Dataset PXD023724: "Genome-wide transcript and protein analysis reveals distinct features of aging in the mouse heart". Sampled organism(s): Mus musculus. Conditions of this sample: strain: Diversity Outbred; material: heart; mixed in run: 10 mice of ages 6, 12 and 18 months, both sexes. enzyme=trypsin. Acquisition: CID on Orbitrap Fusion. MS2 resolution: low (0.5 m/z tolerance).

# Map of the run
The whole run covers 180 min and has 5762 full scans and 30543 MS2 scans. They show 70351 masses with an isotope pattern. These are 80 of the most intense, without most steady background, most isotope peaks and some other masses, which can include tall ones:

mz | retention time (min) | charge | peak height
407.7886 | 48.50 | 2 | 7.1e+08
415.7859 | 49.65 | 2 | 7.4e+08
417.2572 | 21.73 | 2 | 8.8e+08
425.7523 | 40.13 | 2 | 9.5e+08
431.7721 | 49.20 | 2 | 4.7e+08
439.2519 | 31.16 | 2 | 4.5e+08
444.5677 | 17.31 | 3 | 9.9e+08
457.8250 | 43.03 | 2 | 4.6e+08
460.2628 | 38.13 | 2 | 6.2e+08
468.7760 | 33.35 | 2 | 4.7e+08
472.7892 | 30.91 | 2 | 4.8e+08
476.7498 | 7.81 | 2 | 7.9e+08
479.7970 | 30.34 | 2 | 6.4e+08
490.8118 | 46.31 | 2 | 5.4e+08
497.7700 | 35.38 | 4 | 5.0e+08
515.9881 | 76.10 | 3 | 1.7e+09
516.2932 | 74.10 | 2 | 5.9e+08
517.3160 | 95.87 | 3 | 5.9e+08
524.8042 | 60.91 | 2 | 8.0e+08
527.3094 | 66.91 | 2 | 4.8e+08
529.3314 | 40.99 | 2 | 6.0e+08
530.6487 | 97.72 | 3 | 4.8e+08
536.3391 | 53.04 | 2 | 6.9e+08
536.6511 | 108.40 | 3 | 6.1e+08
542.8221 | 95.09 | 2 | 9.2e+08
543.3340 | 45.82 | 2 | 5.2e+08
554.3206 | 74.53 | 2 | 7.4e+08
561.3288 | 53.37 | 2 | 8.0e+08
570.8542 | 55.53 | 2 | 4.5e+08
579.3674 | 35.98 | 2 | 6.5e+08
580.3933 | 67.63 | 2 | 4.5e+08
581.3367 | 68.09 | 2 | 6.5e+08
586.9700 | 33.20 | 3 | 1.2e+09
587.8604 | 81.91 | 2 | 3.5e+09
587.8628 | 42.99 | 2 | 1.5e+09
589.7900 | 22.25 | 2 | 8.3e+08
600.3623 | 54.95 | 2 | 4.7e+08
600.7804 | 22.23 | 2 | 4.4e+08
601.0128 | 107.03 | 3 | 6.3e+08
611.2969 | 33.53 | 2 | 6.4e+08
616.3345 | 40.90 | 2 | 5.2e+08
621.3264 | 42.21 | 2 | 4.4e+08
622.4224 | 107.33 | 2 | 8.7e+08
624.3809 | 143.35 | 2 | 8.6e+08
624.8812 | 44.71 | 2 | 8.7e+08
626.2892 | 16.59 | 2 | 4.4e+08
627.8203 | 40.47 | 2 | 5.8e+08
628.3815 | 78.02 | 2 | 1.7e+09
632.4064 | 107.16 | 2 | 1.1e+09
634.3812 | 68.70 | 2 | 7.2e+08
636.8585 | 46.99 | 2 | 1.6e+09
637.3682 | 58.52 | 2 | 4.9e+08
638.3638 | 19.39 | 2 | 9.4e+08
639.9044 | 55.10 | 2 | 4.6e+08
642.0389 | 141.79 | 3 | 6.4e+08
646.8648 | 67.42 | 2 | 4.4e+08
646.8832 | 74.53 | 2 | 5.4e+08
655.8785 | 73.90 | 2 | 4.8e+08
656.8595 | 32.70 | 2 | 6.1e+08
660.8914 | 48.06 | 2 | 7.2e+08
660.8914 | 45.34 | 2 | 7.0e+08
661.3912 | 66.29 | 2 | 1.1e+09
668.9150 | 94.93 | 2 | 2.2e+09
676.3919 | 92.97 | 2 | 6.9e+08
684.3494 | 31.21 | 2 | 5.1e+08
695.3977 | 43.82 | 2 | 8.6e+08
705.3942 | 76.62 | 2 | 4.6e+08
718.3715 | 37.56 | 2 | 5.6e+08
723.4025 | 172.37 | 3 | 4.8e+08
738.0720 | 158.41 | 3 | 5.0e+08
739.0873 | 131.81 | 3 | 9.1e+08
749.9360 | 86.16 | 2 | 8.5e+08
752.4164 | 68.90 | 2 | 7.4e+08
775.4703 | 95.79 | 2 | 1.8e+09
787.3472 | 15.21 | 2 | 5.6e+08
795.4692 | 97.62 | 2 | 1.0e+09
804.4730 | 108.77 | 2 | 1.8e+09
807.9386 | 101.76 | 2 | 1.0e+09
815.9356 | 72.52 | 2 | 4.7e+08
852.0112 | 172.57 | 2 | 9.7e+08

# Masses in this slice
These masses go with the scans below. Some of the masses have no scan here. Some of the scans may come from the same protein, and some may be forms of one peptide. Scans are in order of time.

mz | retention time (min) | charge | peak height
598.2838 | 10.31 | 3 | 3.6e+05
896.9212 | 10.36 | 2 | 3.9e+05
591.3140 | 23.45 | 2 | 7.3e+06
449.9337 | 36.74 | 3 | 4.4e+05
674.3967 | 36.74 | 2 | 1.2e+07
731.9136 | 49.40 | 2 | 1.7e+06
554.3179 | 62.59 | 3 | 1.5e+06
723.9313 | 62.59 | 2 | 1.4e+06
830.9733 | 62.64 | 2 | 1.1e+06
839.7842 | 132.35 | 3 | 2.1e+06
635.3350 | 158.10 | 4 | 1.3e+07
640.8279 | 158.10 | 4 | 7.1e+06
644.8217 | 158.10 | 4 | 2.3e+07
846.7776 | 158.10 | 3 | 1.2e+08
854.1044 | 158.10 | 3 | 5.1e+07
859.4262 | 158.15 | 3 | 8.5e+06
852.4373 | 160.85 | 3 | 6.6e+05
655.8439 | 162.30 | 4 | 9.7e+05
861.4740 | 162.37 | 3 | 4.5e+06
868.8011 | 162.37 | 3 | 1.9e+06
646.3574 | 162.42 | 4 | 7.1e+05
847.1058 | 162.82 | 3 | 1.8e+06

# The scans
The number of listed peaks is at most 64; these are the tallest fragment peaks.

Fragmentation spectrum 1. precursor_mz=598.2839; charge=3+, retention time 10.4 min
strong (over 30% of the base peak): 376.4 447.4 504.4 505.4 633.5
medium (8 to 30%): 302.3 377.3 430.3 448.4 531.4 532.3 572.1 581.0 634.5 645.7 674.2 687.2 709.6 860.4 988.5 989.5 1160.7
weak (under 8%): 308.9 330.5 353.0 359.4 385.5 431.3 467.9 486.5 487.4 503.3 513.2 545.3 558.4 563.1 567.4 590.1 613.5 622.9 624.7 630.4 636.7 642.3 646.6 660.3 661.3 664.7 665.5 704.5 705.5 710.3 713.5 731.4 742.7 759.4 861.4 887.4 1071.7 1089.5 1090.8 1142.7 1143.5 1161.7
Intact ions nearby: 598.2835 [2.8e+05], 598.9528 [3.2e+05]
Peptide call: ESGEGAEAEGATAEGAK[TMT6plex]
Chance of being right: 99%
Source protein: Myristoylated alanine-rich C-kinase substrate (Marcks, P26645)
Fragment matches:
m/z 376.4: y1
m/z 377.3: y1 M+1
m/z 447.4: y2
m/z 448.4: y2 M+1
m/z 503.3: a6
m/z 504.4: y3
m/z 531.4: b6
m/z 545.3: b12++
m/z 567.4: y10++
m/z 572.1: b13-H2O++
m/z 581.0: b13++
m/z 633.5: y4
m/z 634.5: y4 M+1
m/z 642.3: b7-H2O
m/z 645.7: b14++
m/z 660.3: b7
m/z 674.2: b15++
m/z 704.5: y5
m/z 709.6: b16++
m/z 731.4: b8
m/z 860.4: b9
m/z 861.4: b9 M+1
m/z 988.5: b11
m/z 1089.5: b12
m/z 1160.7: b13
m/z 1161.7: b13 M+1

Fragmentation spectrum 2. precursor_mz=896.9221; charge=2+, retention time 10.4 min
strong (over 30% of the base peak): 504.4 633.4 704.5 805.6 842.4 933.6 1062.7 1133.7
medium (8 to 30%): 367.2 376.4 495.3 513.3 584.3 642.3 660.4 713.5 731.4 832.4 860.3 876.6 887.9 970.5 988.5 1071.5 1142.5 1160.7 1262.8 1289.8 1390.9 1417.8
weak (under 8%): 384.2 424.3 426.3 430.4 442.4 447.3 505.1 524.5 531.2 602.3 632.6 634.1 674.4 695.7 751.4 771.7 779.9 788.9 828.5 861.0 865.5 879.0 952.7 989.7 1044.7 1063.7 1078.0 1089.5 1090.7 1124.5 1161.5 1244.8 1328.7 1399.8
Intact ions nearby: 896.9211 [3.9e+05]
Same neutral mass as scan 1, in a different charge state and at about the same time. Shared peaks include scan 1's b9, b11, b12, b13, y1, y3, y4 and y5.
Peptide call: ESGEGAEAEGATAEGAK[TMT6plex]
Chance of being right: 99%
Source protein: Myristoylated alanine-rich C-kinase substrate (Marcks, P26645)
Fragment matches:
m/z 376.4: y1
m/z 430.4: y2-NH3
m/z 504.4: y3
m/z 513.3: b6-H2O
m/z 531.2: b6
m/z 633.4: y4
m/z 642.3: b7-H2O
m/z 660.4: b7
m/z 704.5: y5
m/z 731.4: b8
m/z 805.6: y6
m/z 832.4: a9 or y16++
m/z 842.4: b9-H2O
m/z 860.3: b9
m/z 876.6: y7
m/z 887.9: prec-H2O++
m/z 933.6: y8
m/z 970.5: b11-H2O
m/z 988.5: b11
m/z 989.7: b11 M+1
m/z 1044.7: y9-H2O
m/z 1062.7: y9
m/z 1063.7: y9 M+1
m/z 1071.5: b12-H2O
m/z 1089.5: b12
m/z 1133.7: y10
m/z 1142.5: b13-H2O
m/z 1160.7: b13
m/z 1244.8: y11-H2O
m/z 1262.8: y11
m/z 1328.7: b15-H2O
m/z 1390.9: y13
m/z 1399.8: b16-H2O
m/z 1417.8: b16

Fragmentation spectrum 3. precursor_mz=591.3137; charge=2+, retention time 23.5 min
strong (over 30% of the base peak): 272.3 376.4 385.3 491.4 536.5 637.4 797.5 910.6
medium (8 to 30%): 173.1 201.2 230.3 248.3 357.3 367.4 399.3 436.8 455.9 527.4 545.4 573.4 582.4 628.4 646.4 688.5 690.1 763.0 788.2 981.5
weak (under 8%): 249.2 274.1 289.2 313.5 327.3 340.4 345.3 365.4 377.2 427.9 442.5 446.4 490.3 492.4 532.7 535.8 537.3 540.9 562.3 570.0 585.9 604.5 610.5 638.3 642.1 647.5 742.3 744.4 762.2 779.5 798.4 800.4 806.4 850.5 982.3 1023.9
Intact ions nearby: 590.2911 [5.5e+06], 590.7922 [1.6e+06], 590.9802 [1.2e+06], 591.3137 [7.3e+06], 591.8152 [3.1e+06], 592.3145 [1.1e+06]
Peptide call: TVALC[Carbamidomethyl]TC[Carbamidomethyl]K[TMT6plex]
Chance of being right: 99%
Source protein: CDGSH iron-sulfur domain-containing protein 3, mitochondrial (Cisd3, B1AR13)
Fragment matches:
m/z 173.1: a2
m/z 201.2: b2
m/z 272.3: b3
m/z 367.4: b4-H2O
m/z 376.4: y1
m/z 377.2: y1 M+1
m/z 385.3: b4
m/z 399.3: y4++
m/z 455.9: y5++
m/z 491.4: y6++
m/z 527.4: b5-H2O
m/z 536.5: y2
m/z 540.9: y7++
m/z 545.4: b5
m/z 582.4: prec-H2O++
m/z 628.4: b6-H2O
m/z 637.4: y3
m/z 638.3: y3 M+1
m/z 646.4: b6
m/z 647.5: b6 M+1
m/z 779.5: y4-H2O
m/z 797.5: y4
m/z 798.4: y4 M+1
m/z 806.4: b7
m/z 910.6: y5
m/z 981.5: y6

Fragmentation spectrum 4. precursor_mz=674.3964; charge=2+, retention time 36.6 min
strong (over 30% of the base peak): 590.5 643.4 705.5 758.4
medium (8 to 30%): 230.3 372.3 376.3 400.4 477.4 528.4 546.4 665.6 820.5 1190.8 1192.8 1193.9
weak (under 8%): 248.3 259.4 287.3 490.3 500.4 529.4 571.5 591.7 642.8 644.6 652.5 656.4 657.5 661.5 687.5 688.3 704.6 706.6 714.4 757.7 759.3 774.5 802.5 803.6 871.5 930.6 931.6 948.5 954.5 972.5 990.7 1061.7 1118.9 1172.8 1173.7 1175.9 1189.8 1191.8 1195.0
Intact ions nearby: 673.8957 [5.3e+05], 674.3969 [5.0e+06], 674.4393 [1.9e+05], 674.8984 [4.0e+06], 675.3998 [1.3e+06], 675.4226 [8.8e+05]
Peptide call: [TMT6plex]-GIQN[Deamidated]DLTK[TMT6plex]
Chance of being right: 99%
Source protein: Caveolae-associated protein 2 (Cavin2, Q63918)
Fragment matches:
m/z 287.3: b1
m/z 372.3: a2
m/z 376.3: y1
m/z 400.4: b2
m/z 477.4: y2
m/z 500.4: a3
m/z 528.4: b3
m/z 529.4: b3 M+1
m/z 590.5: y3
m/z 591.7: y3 M+1
m/z 643.4: b4
m/z 644.6: b4 M+1
m/z 665.6: prec-H2O++
m/z 687.5: y4-H2O
m/z 705.5: y4
m/z 706.6: y4 M+1
m/z 758.4: b5
m/z 759.3: b5 M+1
m/z 802.5: y5-H2O
m/z 820.5: y5
m/z 871.5: b6
m/z 930.6: y6-H2O
m/z 931.6: y6-NH3
m/z 948.5: y6
m/z 954.5: b7-H2O
m/z 972.5: b7
m/z 1061.7: y7

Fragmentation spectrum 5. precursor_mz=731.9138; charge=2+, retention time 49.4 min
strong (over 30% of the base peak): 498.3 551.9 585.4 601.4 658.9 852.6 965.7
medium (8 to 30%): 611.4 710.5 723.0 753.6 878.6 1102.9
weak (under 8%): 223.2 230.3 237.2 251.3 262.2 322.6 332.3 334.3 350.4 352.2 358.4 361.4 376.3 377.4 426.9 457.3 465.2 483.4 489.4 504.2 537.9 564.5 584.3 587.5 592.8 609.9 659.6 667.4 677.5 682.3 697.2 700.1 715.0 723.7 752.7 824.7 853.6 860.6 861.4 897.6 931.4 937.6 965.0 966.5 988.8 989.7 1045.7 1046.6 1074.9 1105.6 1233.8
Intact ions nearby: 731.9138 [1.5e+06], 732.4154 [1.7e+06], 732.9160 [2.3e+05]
Peptide call: [TMT6plex]-QVQPAVLHVDQ
Chance of being right: 99%
Source protein: Caveolae-associated protein 2 (Cavin2, Q63918)
Fragment matches:
m/z 262.2: y2
m/z 358.4: b1
m/z 361.4: y3
m/z 457.3: b2
m/z 498.3: y4
m/z 551.9: b8++
m/z 585.4: b3
m/z 601.4: b9++
m/z 611.4: y5
m/z 658.9: b10++
m/z 710.5: y6
m/z 723.0: prec-H2O++
m/z 753.6: b5
m/z 852.6: b6
m/z 853.6: b6 M+1
m/z 860.6: y8-H2O
m/z 878.6: y8
m/z 965.7: b7
m/z 989.7: y9-NH3
m/z 1102.9: b8
m/z 1105.6: y10

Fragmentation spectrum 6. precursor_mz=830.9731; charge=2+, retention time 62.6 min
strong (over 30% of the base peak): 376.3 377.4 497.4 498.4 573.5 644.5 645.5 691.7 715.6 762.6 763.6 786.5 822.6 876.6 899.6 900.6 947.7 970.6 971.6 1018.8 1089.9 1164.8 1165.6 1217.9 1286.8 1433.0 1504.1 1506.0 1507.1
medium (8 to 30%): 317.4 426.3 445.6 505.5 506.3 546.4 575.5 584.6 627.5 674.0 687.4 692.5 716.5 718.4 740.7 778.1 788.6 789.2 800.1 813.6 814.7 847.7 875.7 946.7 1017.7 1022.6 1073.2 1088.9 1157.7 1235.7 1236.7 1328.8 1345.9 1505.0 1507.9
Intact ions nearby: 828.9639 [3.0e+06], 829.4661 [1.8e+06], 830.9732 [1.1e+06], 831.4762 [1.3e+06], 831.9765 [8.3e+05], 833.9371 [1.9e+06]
Peptide call: [TMT6plex]-SQQAAALAWEK[TMT6plex]
Chance of being right: 99%
Source protein: Complement component C6 (C6, E9Q6D8)
Fragment matches:
m/z 317.4: b1
m/z 376.3: y1
m/z 505.5: y2
m/z 573.5: b3
m/z 627.5: b4-NH3
m/z 644.5: b4
m/z 715.6: b5
m/z 762.6: y4
m/z 786.5: b6
m/z 875.7: y5
m/z 899.6: b7
m/z 946.7: y6
m/z 970.6: b8
m/z 1017.7: y7

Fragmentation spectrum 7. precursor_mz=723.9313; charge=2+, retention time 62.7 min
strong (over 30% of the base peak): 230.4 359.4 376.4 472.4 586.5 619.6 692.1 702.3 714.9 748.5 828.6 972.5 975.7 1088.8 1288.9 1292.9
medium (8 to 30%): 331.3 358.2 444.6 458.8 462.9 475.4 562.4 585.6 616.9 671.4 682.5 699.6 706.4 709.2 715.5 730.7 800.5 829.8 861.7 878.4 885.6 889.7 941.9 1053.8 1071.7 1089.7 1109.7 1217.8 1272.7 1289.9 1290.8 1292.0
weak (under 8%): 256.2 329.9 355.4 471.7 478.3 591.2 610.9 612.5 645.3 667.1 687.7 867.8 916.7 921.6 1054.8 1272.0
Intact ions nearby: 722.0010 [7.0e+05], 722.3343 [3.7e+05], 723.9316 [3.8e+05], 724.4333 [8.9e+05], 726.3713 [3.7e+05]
Peptide call: [TMT6plex]-Q[Deamidated]INLEGSVK[TMT6plex]
Chance of being right: 90%
Source protein: Caveolae-associated protein 2 (Cavin2, Q63918)
Fragment matches:
m/z 331.3: a1
m/z 359.4: b1
m/z 376.4: y1
m/z 444.6: a2
m/z 472.4: b2
m/z 475.4: y2
m/z 562.4: y3
m/z 586.5: b3
m/z 619.6: y4
m/z 682.5: b4-NH3
m/z 699.6: b4
m/z 714.9: prec-H2O++
m/z 748.5: y5
m/z 828.6: b5
m/z 861.7: y6
m/z 885.6: b6
m/z 972.5: b7
m/z 975.7: y7
m/z 1071.7: b8
m/z 1088.8: y8
m/z 1089.7: y8 M+1

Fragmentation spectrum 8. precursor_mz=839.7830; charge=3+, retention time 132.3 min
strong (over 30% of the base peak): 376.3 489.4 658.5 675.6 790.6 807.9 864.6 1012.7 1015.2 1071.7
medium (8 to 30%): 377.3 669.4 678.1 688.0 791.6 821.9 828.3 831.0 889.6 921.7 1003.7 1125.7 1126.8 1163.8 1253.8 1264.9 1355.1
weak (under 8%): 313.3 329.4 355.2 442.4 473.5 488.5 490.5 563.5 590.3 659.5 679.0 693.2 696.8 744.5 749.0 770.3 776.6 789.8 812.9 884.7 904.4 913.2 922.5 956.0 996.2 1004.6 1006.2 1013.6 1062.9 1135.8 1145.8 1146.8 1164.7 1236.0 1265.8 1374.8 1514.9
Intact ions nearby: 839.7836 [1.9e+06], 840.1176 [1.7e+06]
Peptide call: [TMT6plex]-VITDPEQLQTC[Carbamidomethyl]NVDWLK[TMT6plex]
Chance of being right: 99%
Source protein: D-2-hydroxyglutarate dehydrogenase, mitochondrial (D2hgdh, Q8CIM3)
Fragment matches:
m/z 329.4: b1
m/z 376.3: y1
m/z 377.3: y1 M+1
m/z 442.4: b2
m/z 489.4: y2
m/z 490.5: y2 M+1
m/z 563.5: b8++
m/z 658.5: b4
m/z 659.5: b4 M+1
m/z 675.6: y3
m/z 678.1: b10++
m/z 688.0: y9-H2O++
m/z 749.0: b11-H2O++
m/z 790.6: y4
m/z 791.6: y4 M+1
m/z 864.6: b13++
m/z 884.7: b6
m/z 889.6: y5
m/z 913.2: b14-H2O++
m/z 921.7: y13-H2O++
m/z 1003.7: y6
m/z 1004.6: y6 M+1
m/z 1006.2: b15-H2O++
m/z 1012.7: b7
m/z 1013.6: b7 M+1
m/z 1015.2: b15++
m/z 1071.7: b16++
m/z 1125.7: b8
m/z 1126.8: b8 M+1
m/z 1145.8: y7-H2O
m/z 1146.8: y7-NH3
m/z 1163.8: y7
m/z 1164.7: y7 M+1
m/z 1253.8: b9
m/z 1264.9: y8
m/z 1265.8: y8 M+1
m/z 1514.9: b11

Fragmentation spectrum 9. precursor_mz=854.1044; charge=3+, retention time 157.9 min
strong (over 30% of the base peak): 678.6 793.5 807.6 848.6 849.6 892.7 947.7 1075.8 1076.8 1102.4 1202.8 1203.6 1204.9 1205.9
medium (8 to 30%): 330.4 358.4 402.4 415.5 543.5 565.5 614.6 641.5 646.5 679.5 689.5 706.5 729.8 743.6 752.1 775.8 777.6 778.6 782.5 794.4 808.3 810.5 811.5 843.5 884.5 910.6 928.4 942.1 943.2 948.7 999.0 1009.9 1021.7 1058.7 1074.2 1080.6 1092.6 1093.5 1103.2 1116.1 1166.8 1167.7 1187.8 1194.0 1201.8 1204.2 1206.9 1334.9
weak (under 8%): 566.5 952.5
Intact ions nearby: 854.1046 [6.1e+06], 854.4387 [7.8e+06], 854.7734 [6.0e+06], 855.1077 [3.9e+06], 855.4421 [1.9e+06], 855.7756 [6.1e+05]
Peptide call: [TMT6plex]-QGQYSPMAIEEQVAVIYAGVR, carrying a sodium ion in place of a proton (+21.982 Da) at an undetermined site
Chance of being right: 90%
Source protein: ATP synthase F(1) complex subunit alpha, mitochondrial (Atp5f1a, Q03265)
Fragment matches:
m/z 330.4: a1
m/z 358.4: b1
m/z 402.4: y4
m/z 415.5: b2
m/z 543.5: b3
m/z 565.5: y5
m/z 566.5: y5 M+1
m/z 678.6: y6 or y12++
m/z 706.5: b4
m/z 743.6: b11++
m/z 777.6: y7
m/z 793.5: b5
m/z 794.4: b5 M+1
m/z 807.6: b12++
m/z 848.6: y8
m/z 849.6: y8 M+1
m/z 884.5: y16++
m/z 892.7: b14++
m/z 928.4: y17++
m/z 942.1: b15++
m/z 947.7: y9
m/z 948.7: y9 M+1
m/z 999.0: b16++
m/z 1009.9: y18++
m/z 1021.7: b7
m/z 1058.7: y10-NH3
m/z 1075.8: y10
m/z 1076.8: y10 M+1
m/z 1092.6: b8
m/z 1093.5: b8 M+1
m/z 1102.4: y20++
m/z 1187.8: y11-NH3 or b9-H2O
m/z 1194.0: b20++
m/z 1204.9: y11

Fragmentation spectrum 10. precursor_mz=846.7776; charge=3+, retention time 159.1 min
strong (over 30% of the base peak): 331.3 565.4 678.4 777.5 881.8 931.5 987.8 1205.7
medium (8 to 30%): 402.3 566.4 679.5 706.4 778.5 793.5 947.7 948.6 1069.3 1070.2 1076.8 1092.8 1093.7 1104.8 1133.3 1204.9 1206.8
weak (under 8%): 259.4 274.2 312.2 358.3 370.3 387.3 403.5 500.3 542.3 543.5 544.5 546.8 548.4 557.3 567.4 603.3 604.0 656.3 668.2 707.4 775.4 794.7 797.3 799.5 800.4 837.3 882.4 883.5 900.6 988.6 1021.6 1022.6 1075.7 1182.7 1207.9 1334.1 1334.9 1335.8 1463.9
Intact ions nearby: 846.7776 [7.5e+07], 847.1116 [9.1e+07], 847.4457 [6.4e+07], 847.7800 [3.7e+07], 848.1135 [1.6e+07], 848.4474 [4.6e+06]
Compared with scan 9, this peptide measures about 21.98 Da lighter. The peaks in common include that scan's b7, b8, y4, y5, y7, y9, y10 and y11. Shifted by that mass, divided by the ion's charge: scan 9's b14++ to 881.8, b15++ to 931.5, b16++ to 987.8, b20++ to 1182.7.
Peptide call: [TMT6plex]-QGQYSPMAIEEQVAVIYAGVR
Chance of being right: 99%
Source protein: ATP synthase F(1) complex subunit alpha, mitochondrial (Atp5f1a, Q03265)
Fragment matches:
m/z 274.2: y2
m/z 331.3: y3
m/z 358.3: b1
m/z 387.3: a2
m/z 402.3: y4
m/z 548.4: y5-NH3
m/z 565.4: y5
m/z 566.4: y5 M+1
m/z 678.4: y6
m/z 679.5: y6 M+1
m/z 706.4: b4
m/z 707.4: b4 M+1
m/z 775.4: b5-H2O
m/z 777.5: y7
m/z 778.5: y7 M+1
m/z 793.5: b5
m/z 794.7: b5 M+1
m/z 881.8: b14++
m/z 931.5: b15++
m/z 947.7: y9
m/z 948.6: y9 M+1
m/z 987.8: b16++
m/z 1021.6: b7
m/z 1022.6: b7 M+1
m/z 1069.3: b17++
m/z 1075.7: y10
m/z 1092.8: b8
m/z 1093.7: b8 M+1
m/z 1104.8: b18++
m/z 1133.3: b19++
m/z 1182.7: b20++
m/z 1204.9: y11
m/z 1205.7: b9
m/z 1206.8: b9 M+1
m/z 1463.9: b11

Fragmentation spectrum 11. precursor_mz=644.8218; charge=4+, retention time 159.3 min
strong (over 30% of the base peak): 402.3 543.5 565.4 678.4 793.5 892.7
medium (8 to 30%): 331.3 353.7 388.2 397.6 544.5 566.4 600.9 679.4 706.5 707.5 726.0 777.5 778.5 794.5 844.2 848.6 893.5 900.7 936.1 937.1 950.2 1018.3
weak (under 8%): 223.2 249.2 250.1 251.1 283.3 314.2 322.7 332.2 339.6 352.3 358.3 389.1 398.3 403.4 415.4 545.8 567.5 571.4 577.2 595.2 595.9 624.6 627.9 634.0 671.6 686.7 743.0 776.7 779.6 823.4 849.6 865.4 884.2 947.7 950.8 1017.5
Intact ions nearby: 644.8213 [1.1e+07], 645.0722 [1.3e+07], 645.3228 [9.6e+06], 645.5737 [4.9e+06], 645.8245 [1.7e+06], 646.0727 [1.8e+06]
Relative to scan 10, this peptide measures about 37.95 Da heavier. Recurring here: scan 10's b4, b5, y3, y4, y5, y6, y7 and y9. Moved by the same mass, divided by the ion's charge: scan 10's b14++ to 900.7, b15++ to 950.2.
Peptide call: [TMT6plex]-QGQYSPMAIEEQVAVIYAGVR + a calcium ion in place of two protons (+37.947 Da) (site open)
Chance of being right: 90%
Source protein: ATP synthase F(1) complex subunit alpha, mitochondrial (Atp5f1a, Q03265)
Fragment matches:
m/z 283.3: y5++
m/z 331.3: y3
m/z 358.3: b1
m/z 398.3: b2-NH3
m/z 402.3: y4
m/z 403.4: y4 M+1
m/z 415.4: b2
m/z 543.5: b3
m/z 544.5: b3 M+1
m/z 565.4: y5
m/z 566.4: y5 M+1
m/z 678.4: y6
m/z 679.4: y6 M+1
m/z 706.5: b4
m/z 707.5: b4 M+1
m/z 777.5: y7
m/z 793.5: b5
m/z 794.5: b5 M+1
m/z 844.2: y15++
m/z 848.6: y8
m/z 849.6: y8 M+1
m/z 892.7: y16++
m/z 900.7: b14++
m/z 936.1: y17++
m/z 947.7: y9
m/z 950.2: b15++
m/z 1017.5: y18++

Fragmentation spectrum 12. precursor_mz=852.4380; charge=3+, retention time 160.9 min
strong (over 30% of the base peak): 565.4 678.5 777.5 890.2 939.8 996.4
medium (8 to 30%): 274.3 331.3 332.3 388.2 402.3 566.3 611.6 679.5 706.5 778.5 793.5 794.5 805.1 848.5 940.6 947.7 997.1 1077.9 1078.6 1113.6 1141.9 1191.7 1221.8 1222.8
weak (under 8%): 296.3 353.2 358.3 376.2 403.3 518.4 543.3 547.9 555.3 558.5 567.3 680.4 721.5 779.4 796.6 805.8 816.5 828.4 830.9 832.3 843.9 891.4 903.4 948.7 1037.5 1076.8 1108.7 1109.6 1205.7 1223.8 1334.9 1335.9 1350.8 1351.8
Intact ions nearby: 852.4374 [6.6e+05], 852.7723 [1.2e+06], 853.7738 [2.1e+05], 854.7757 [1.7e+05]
Compared with scan 10, this peptide measures about 16.98 Da heavier. Shared peaks include scan 10's b5, y2, y3, y4, y5, y6, y7 and y9. Shifted by that mass, divided by the ion's charge: scan 10's b14++ to 890.2, b15++ to 939.8, b16++ to 996.4, b17++ to 1077.9, b19++ to 1141.9.
Peptide call: [TMT6plex]-QGQYSPM[Oxidation]AIEEQ[Deamidated]VAVIYAGVR
Chance of being right: 55%
Lower-ranked matches: [TMT6plex]-QGQYSP[Oxidation]MAIEEQ[Deamidated]VAVIYAGVR - 25%; anything else - 20%
The peaks do not settle the modification site.
Source protein: ATP synthase F(1) complex subunit alpha, mitochondrial (Atp5f1a, Q03265)
Fragment matches, assuming the first:
m/z 274.3: y2
m/z 331.3: y3
m/z 358.3: b1
m/z 402.3: y4
m/z 403.3: y4 M+1
m/z 543.3: b3
m/z 565.4: y5
m/z 566.3: y5 M+1
m/z 678.5: y6
m/z 679.5: y6 M+1
m/z 706.5: b4
m/z 777.5: y7
m/z 778.5: y7 M+1
m/z 793.5: b5
m/z 805.1: b12++
m/z 848.5: y8
m/z 890.2: b14++
m/z 939.8: b15++
m/z 947.7: y9
m/z 948.7: y9 M+1
m/z 996.4: b16++
m/z 1037.5: b7
m/z 1076.8: y10
m/z 1077.9: b17++
m/z 1108.7: b8
m/z 1141.9: b19++
m/z 1205.7: y11
m/z 1221.8: b9
m/z 1222.8: b9 M+1
m/z 1334.9: y12
m/z 1335.9: y12 M+1
m/z 1350.8: b10

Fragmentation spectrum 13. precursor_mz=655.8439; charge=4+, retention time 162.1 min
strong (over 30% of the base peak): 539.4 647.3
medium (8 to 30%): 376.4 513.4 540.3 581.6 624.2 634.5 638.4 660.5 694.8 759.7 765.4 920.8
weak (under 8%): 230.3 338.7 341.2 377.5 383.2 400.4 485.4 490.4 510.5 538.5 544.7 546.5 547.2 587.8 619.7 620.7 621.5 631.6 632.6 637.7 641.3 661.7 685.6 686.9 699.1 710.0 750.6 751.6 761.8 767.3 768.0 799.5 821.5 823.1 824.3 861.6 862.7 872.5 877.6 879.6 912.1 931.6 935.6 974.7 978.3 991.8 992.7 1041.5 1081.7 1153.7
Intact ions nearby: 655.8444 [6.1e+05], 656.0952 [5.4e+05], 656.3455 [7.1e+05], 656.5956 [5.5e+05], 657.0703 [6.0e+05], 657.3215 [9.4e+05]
Peptide call: [TMT6plex]-GLLFVTNIDSSDPDQLVYK[TMT6plex], carrying a calcium ion in place of two protons (+37.947 Da) at an undetermined site
Chance of being right: 90%
Source protein: Integrin alpha-7 (Itga7, Q61738)
Fragment matches:
m/z 376.4: y1
m/z 377.5: y1 M+1
m/z 400.4: b2
m/z 485.4: a3
m/z 513.4: b3
m/z 539.4: y2
m/z 540.3: y2 M+1
m/z 638.4: y3
m/z 660.5: b4
m/z 710.0: y10++
m/z 751.6: y4
m/z 759.7: b5
m/z 765.4: b12++
m/z 861.6: y5-H2O
m/z 879.6: y5
m/z 931.6: y14++
m/z 935.6: b15++
m/z 974.7: b7

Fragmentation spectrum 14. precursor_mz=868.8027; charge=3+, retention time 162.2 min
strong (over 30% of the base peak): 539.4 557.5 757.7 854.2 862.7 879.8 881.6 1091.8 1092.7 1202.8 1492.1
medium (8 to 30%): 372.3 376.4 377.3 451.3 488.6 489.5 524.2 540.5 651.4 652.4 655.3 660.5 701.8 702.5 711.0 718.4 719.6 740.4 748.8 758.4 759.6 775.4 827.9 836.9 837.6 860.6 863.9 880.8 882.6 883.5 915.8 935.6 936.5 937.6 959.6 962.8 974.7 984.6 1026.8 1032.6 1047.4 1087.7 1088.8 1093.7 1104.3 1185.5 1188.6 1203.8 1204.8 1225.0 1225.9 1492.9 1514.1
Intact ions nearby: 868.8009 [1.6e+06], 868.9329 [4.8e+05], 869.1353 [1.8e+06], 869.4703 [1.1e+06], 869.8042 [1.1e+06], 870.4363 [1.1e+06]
Relative to scan 13, the neutral mass is about 15.96 Da lighter. The peaks in common include scan 13's b4, b7, y1, y2 and y5. Moved by the same mass, divided by the ion's charge: scan 13's b12++ to 757.7.
Peptide call: [TMT6plex]-GLLFVTNIDSSDPDQLVYK[TMT6plex] plus a sodium ion in place of a proton (+21.982 Da), site not determined
Chance of being right: 90%
Source protein: Integrin alpha-7 (Itga7, Q61738)
Fragment matches:
m/z 372.3: a2
m/z 376.4: y1
m/z 539.4: y2
m/z 540.5: y2 M+1
m/z 660.5: b4
m/z 757.7: b12++
m/z 860.6: b6
m/z 879.8: y5
m/z 880.8: y5 M+1
m/z 974.7: b7
m/z 1087.7: b8
m/z 1088.8: b8 M+1
m/z 1091.8: y7
m/z 1092.7: y7 M+1
m/z 1202.8: b9
m/z 1203.8: b9 M+1

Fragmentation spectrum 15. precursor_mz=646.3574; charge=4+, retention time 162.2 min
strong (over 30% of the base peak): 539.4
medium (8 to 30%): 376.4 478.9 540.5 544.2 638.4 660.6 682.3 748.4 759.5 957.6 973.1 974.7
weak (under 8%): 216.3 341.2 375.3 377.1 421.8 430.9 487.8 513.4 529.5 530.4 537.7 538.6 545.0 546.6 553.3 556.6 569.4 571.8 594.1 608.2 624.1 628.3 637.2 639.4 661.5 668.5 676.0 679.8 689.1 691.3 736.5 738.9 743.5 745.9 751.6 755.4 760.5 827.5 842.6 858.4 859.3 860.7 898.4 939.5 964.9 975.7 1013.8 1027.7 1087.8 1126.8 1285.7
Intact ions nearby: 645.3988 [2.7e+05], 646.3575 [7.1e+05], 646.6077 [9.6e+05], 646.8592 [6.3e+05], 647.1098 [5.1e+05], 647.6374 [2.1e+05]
Against scan 14, this peptide measures about 21.99 Da lighter. Recurring here: that scan's b4, b6, b7, b8, y1 and y2.
Peptide call: [TMT6plex]-GLLFVTNIDSSDPDQLVYK[TMT6plex]
Chance of being right: 99%
Source protein: Integrin alpha-7 (Itga7, Q61738)
Fragment matches:
m/z 376.4: y1
m/z 513.4: b3
m/z 539.4: y2
m/z 540.5: y2 M+1
m/z 638.4: y3
m/z 639.4: y3 M+1
m/z 660.6: b4
m/z 661.5: b4 M+1
m/z 689.1: b11++
m/z 748.4: y11++
m/z 751.6: y4
m/z 759.5: b5
m/z 760.5: b5 M+1
m/z 860.7: b6
m/z 957.6: b7-NH3
m/z 973.1: b16++
m/z 974.7: b7
m/z 975.7: b7 M+1
m/z 1087.8: b8

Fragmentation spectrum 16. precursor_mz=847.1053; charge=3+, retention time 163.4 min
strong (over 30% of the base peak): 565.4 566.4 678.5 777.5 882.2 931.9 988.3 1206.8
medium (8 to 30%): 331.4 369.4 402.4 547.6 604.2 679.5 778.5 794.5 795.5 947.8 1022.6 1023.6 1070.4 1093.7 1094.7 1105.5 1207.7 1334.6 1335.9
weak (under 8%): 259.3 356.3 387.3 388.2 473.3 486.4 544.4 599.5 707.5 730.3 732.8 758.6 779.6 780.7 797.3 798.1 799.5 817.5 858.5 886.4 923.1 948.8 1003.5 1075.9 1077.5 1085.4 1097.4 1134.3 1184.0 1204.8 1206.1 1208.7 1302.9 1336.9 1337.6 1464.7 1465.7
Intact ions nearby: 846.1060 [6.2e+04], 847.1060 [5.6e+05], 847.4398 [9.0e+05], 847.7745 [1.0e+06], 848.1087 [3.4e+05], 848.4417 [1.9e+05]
Compared with scan 10, the neutral mass is about 0.98 Da heavier. Shared peaks include that scan's b14++, b15++, b16++, y4, y5, y6, y9 and y11.
Peptide call: [TMT6plex]-Q[Deamidated]GQYSPMAIEEQVAVIYAGVR
Chance of being right: 85%
Lower-ranked matches: [TMT6plex]-QGQ[Deamidated]YSPMAIEEQVAVIYAGVR - 15%
The peaks do not settle the modification site.
Source protein: ATP synthase F(1) complex subunit alpha, mitochondrial (Atp5f1a, Q03265)
Fragment matches, assuming the first:
m/z 331.4: y3 or a1
m/z 402.4: y4
m/z 544.4: b3
m/z 547.6: b8++
m/z 565.4: y5
m/z 566.4: y5 M+1
m/z 678.5: y6
m/z 707.5: b4
m/z 777.5: y7 or b5-NH3
m/z 794.5: b5
m/z 795.5: b5 M+1
m/z 882.2: b14++
m/z 931.9: b15++
m/z 947.8: y9
m/z 948.8: y9 M+1
m/z 988.3: b16++
m/z 1022.6: b7
m/z 1093.7: b8
m/z 1094.7: b8 M+1
m/z 1105.5: b18++
m/z 1204.8: y11
m/z 1206.8: b9
m/z 1207.7: b9 M+1
m/z 1335.9: b10
m/z 1336.9: b10 M+1
m/z 1464.7: b11
m/z 1465.7: b11 M+1

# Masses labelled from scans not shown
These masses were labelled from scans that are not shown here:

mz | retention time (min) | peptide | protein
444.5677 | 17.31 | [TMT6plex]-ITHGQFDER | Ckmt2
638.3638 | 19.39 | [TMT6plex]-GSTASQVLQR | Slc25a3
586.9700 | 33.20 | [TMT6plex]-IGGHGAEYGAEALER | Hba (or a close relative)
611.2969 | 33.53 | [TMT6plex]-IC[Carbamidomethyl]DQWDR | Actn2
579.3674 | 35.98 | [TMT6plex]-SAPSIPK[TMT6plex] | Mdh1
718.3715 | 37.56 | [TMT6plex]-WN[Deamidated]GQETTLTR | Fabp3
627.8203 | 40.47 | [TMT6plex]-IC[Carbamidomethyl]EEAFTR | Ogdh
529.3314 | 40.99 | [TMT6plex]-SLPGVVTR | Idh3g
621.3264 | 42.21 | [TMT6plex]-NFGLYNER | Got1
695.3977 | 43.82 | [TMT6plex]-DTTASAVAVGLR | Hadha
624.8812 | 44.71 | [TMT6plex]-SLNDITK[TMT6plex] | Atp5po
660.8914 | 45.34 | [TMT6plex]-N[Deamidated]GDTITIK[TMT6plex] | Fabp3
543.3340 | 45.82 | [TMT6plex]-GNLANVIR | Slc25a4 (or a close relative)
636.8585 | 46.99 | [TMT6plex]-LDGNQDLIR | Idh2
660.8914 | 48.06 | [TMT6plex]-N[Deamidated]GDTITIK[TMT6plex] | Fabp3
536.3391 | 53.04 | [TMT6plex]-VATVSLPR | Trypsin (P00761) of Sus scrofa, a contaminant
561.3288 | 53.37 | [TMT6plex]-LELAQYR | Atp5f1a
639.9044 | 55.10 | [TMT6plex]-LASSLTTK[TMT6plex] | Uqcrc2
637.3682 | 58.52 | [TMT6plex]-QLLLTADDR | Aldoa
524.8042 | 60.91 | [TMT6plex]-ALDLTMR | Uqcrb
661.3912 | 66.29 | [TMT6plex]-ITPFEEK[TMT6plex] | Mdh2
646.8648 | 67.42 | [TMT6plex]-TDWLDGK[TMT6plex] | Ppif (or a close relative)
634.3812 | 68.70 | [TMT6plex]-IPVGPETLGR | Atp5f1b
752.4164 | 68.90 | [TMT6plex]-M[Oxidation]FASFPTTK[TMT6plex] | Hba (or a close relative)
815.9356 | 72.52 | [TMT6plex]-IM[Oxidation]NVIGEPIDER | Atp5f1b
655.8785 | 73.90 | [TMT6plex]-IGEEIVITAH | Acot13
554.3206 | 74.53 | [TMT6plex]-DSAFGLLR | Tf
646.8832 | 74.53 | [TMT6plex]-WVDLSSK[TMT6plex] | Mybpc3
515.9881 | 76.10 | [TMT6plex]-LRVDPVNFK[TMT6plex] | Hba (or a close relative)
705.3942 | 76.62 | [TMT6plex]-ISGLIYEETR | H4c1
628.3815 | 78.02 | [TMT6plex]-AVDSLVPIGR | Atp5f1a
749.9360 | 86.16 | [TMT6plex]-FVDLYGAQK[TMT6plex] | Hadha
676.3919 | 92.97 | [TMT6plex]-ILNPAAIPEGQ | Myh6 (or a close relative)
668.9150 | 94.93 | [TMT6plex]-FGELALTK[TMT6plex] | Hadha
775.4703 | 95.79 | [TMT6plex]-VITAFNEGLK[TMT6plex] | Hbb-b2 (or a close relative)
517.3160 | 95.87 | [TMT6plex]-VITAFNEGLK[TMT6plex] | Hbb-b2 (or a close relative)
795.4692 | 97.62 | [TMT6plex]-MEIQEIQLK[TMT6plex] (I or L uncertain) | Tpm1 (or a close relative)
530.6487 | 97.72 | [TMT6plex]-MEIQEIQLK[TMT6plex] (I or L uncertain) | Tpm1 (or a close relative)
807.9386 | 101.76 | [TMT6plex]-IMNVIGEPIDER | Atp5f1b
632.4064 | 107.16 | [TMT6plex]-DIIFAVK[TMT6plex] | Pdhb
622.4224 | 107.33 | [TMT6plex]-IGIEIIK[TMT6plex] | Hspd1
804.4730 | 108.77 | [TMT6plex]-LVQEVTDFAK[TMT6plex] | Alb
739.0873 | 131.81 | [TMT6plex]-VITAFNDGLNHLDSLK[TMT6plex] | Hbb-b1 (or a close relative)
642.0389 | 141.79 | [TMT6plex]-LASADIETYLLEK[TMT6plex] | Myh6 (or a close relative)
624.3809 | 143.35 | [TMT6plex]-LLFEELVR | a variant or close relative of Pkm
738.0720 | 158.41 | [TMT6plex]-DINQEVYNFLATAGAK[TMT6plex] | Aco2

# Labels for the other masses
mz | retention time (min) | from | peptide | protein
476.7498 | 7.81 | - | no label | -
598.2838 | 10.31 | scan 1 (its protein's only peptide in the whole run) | ESGEGAEAEGATAEGAK[TMT6plex] | Marcks (rests on one peptide)
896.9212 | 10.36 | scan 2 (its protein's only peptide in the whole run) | ESGEGAEAEGATAEGAK[TMT6plex] | Marcks (rests on one peptide)
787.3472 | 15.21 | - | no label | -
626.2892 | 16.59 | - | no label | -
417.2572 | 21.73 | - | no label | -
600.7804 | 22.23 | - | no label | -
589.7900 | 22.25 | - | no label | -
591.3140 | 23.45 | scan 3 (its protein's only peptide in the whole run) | TVALC[Carbamidomethyl]TC[Carbamidomethyl]K[TMT6plex] | Cisd3 (rests on one peptide)
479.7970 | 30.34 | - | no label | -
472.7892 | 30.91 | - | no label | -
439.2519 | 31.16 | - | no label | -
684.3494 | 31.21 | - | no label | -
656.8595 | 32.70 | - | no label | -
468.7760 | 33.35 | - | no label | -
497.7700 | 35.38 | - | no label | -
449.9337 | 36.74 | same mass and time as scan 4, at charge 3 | [TMT6plex]-GIQN[Deamidated]DLTK[TMT6plex] | Cavin2
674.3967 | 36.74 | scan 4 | [TMT6plex]-GIQN[Deamidated]DLTK[TMT6plex] | Cavin2
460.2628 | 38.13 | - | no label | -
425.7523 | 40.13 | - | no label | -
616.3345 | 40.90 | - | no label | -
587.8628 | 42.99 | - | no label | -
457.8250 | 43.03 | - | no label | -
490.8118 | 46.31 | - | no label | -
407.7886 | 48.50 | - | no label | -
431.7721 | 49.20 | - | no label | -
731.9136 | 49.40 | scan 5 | [TMT6plex]-QVQPAVLHVDQ | Cavin2
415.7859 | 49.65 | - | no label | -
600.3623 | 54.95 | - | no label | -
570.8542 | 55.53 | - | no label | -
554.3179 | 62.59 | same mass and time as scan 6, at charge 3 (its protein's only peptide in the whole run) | [TMT6plex]-SQQAAALAWEK[TMT6plex] | C6 (rests on one peptide)
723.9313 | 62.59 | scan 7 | [TMT6plex]-Q[Deamidated]INLEGSVK[TMT6plex] | Cavin2
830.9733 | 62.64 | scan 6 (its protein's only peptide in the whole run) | [TMT6plex]-SQQAAALAWEK[TMT6plex] | C6 (rests on one peptide)
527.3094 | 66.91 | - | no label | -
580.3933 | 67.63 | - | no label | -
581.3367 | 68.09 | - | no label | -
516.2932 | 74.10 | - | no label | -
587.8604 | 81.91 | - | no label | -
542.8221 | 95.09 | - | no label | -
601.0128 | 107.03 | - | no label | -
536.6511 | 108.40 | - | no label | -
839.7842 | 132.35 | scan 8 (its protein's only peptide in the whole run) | [TMT6plex]-VITDPEQLQTC[Carbamidomethyl]NVDWLK[TMT6plex] | D2hgdh (rests on one peptide)
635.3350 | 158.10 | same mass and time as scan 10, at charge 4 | [TMT6plex]-QGQYSPMAIEEQVAVIYAGVR | Atp5f1a
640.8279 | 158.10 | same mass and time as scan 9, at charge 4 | [TMT6plex]-QGQYSPMAIEEQVAVIYAGVR plus a sodium ion in place of a proton (+21.982 Da), site not determined | Atp5f1a
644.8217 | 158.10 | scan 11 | [TMT6plex]-QGQYSPMAIEEQVAVIYAGVR + a calcium ion in place of two protons (+37.947 Da) (site open) | Atp5f1a
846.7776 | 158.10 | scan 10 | [TMT6plex]-QGQYSPMAIEEQVAVIYAGVR | Atp5f1a
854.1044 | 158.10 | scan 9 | [TMT6plex]-QGQYSPMAIEEQVAVIYAGVR with a sodium ion in place of a proton (+21.982 Da) (unlocalised) | Atp5f1a
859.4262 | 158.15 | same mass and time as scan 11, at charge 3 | [TMT6plex]-QGQYSPMAIEEQVAVIYAGVR plus a calcium ion in place of two protons (+37.947 Da), site not determined | Atp5f1a
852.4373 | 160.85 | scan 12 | [TMT6plex]-QGQYSPM[Oxidation]AIEEQ[Deamidated]VAVIYAGVR (site uncertain) | Atp5f1a
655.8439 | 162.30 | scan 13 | [TMT6plex]-GLLFVTNIDSSDPDQLVYK[TMT6plex] with a calcium ion in place of two protons (+37.947 Da); the site is not settled | Itga7
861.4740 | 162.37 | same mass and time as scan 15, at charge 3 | [TMT6plex]-GLLFVTNIDSSDPDQLVYK[TMT6plex] | Itga7
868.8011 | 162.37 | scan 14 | [TMT6plex]-GLLFVTNIDSSDPDQLVYK[TMT6plex] plus a sodium ion in place of a proton (+21.982 Da), site not determined | Itga7
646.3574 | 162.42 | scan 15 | [TMT6plex]-GLLFVTNIDSSDPDQLVYK[TMT6plex] | Itga7
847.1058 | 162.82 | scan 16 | [TMT6plex]-Q[Deamidated]GQYSPMAIEEQVAVIYAGVR (site uncertain) | Atp5f1a
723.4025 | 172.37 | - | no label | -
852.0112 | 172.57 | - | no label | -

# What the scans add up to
- Scans 4, 5 and 7: 3 peptides of Caveolae-associated protein 2 (Cavin2, Q63918). These scans cover residues 83-99 and 406-416 of its 418 residues.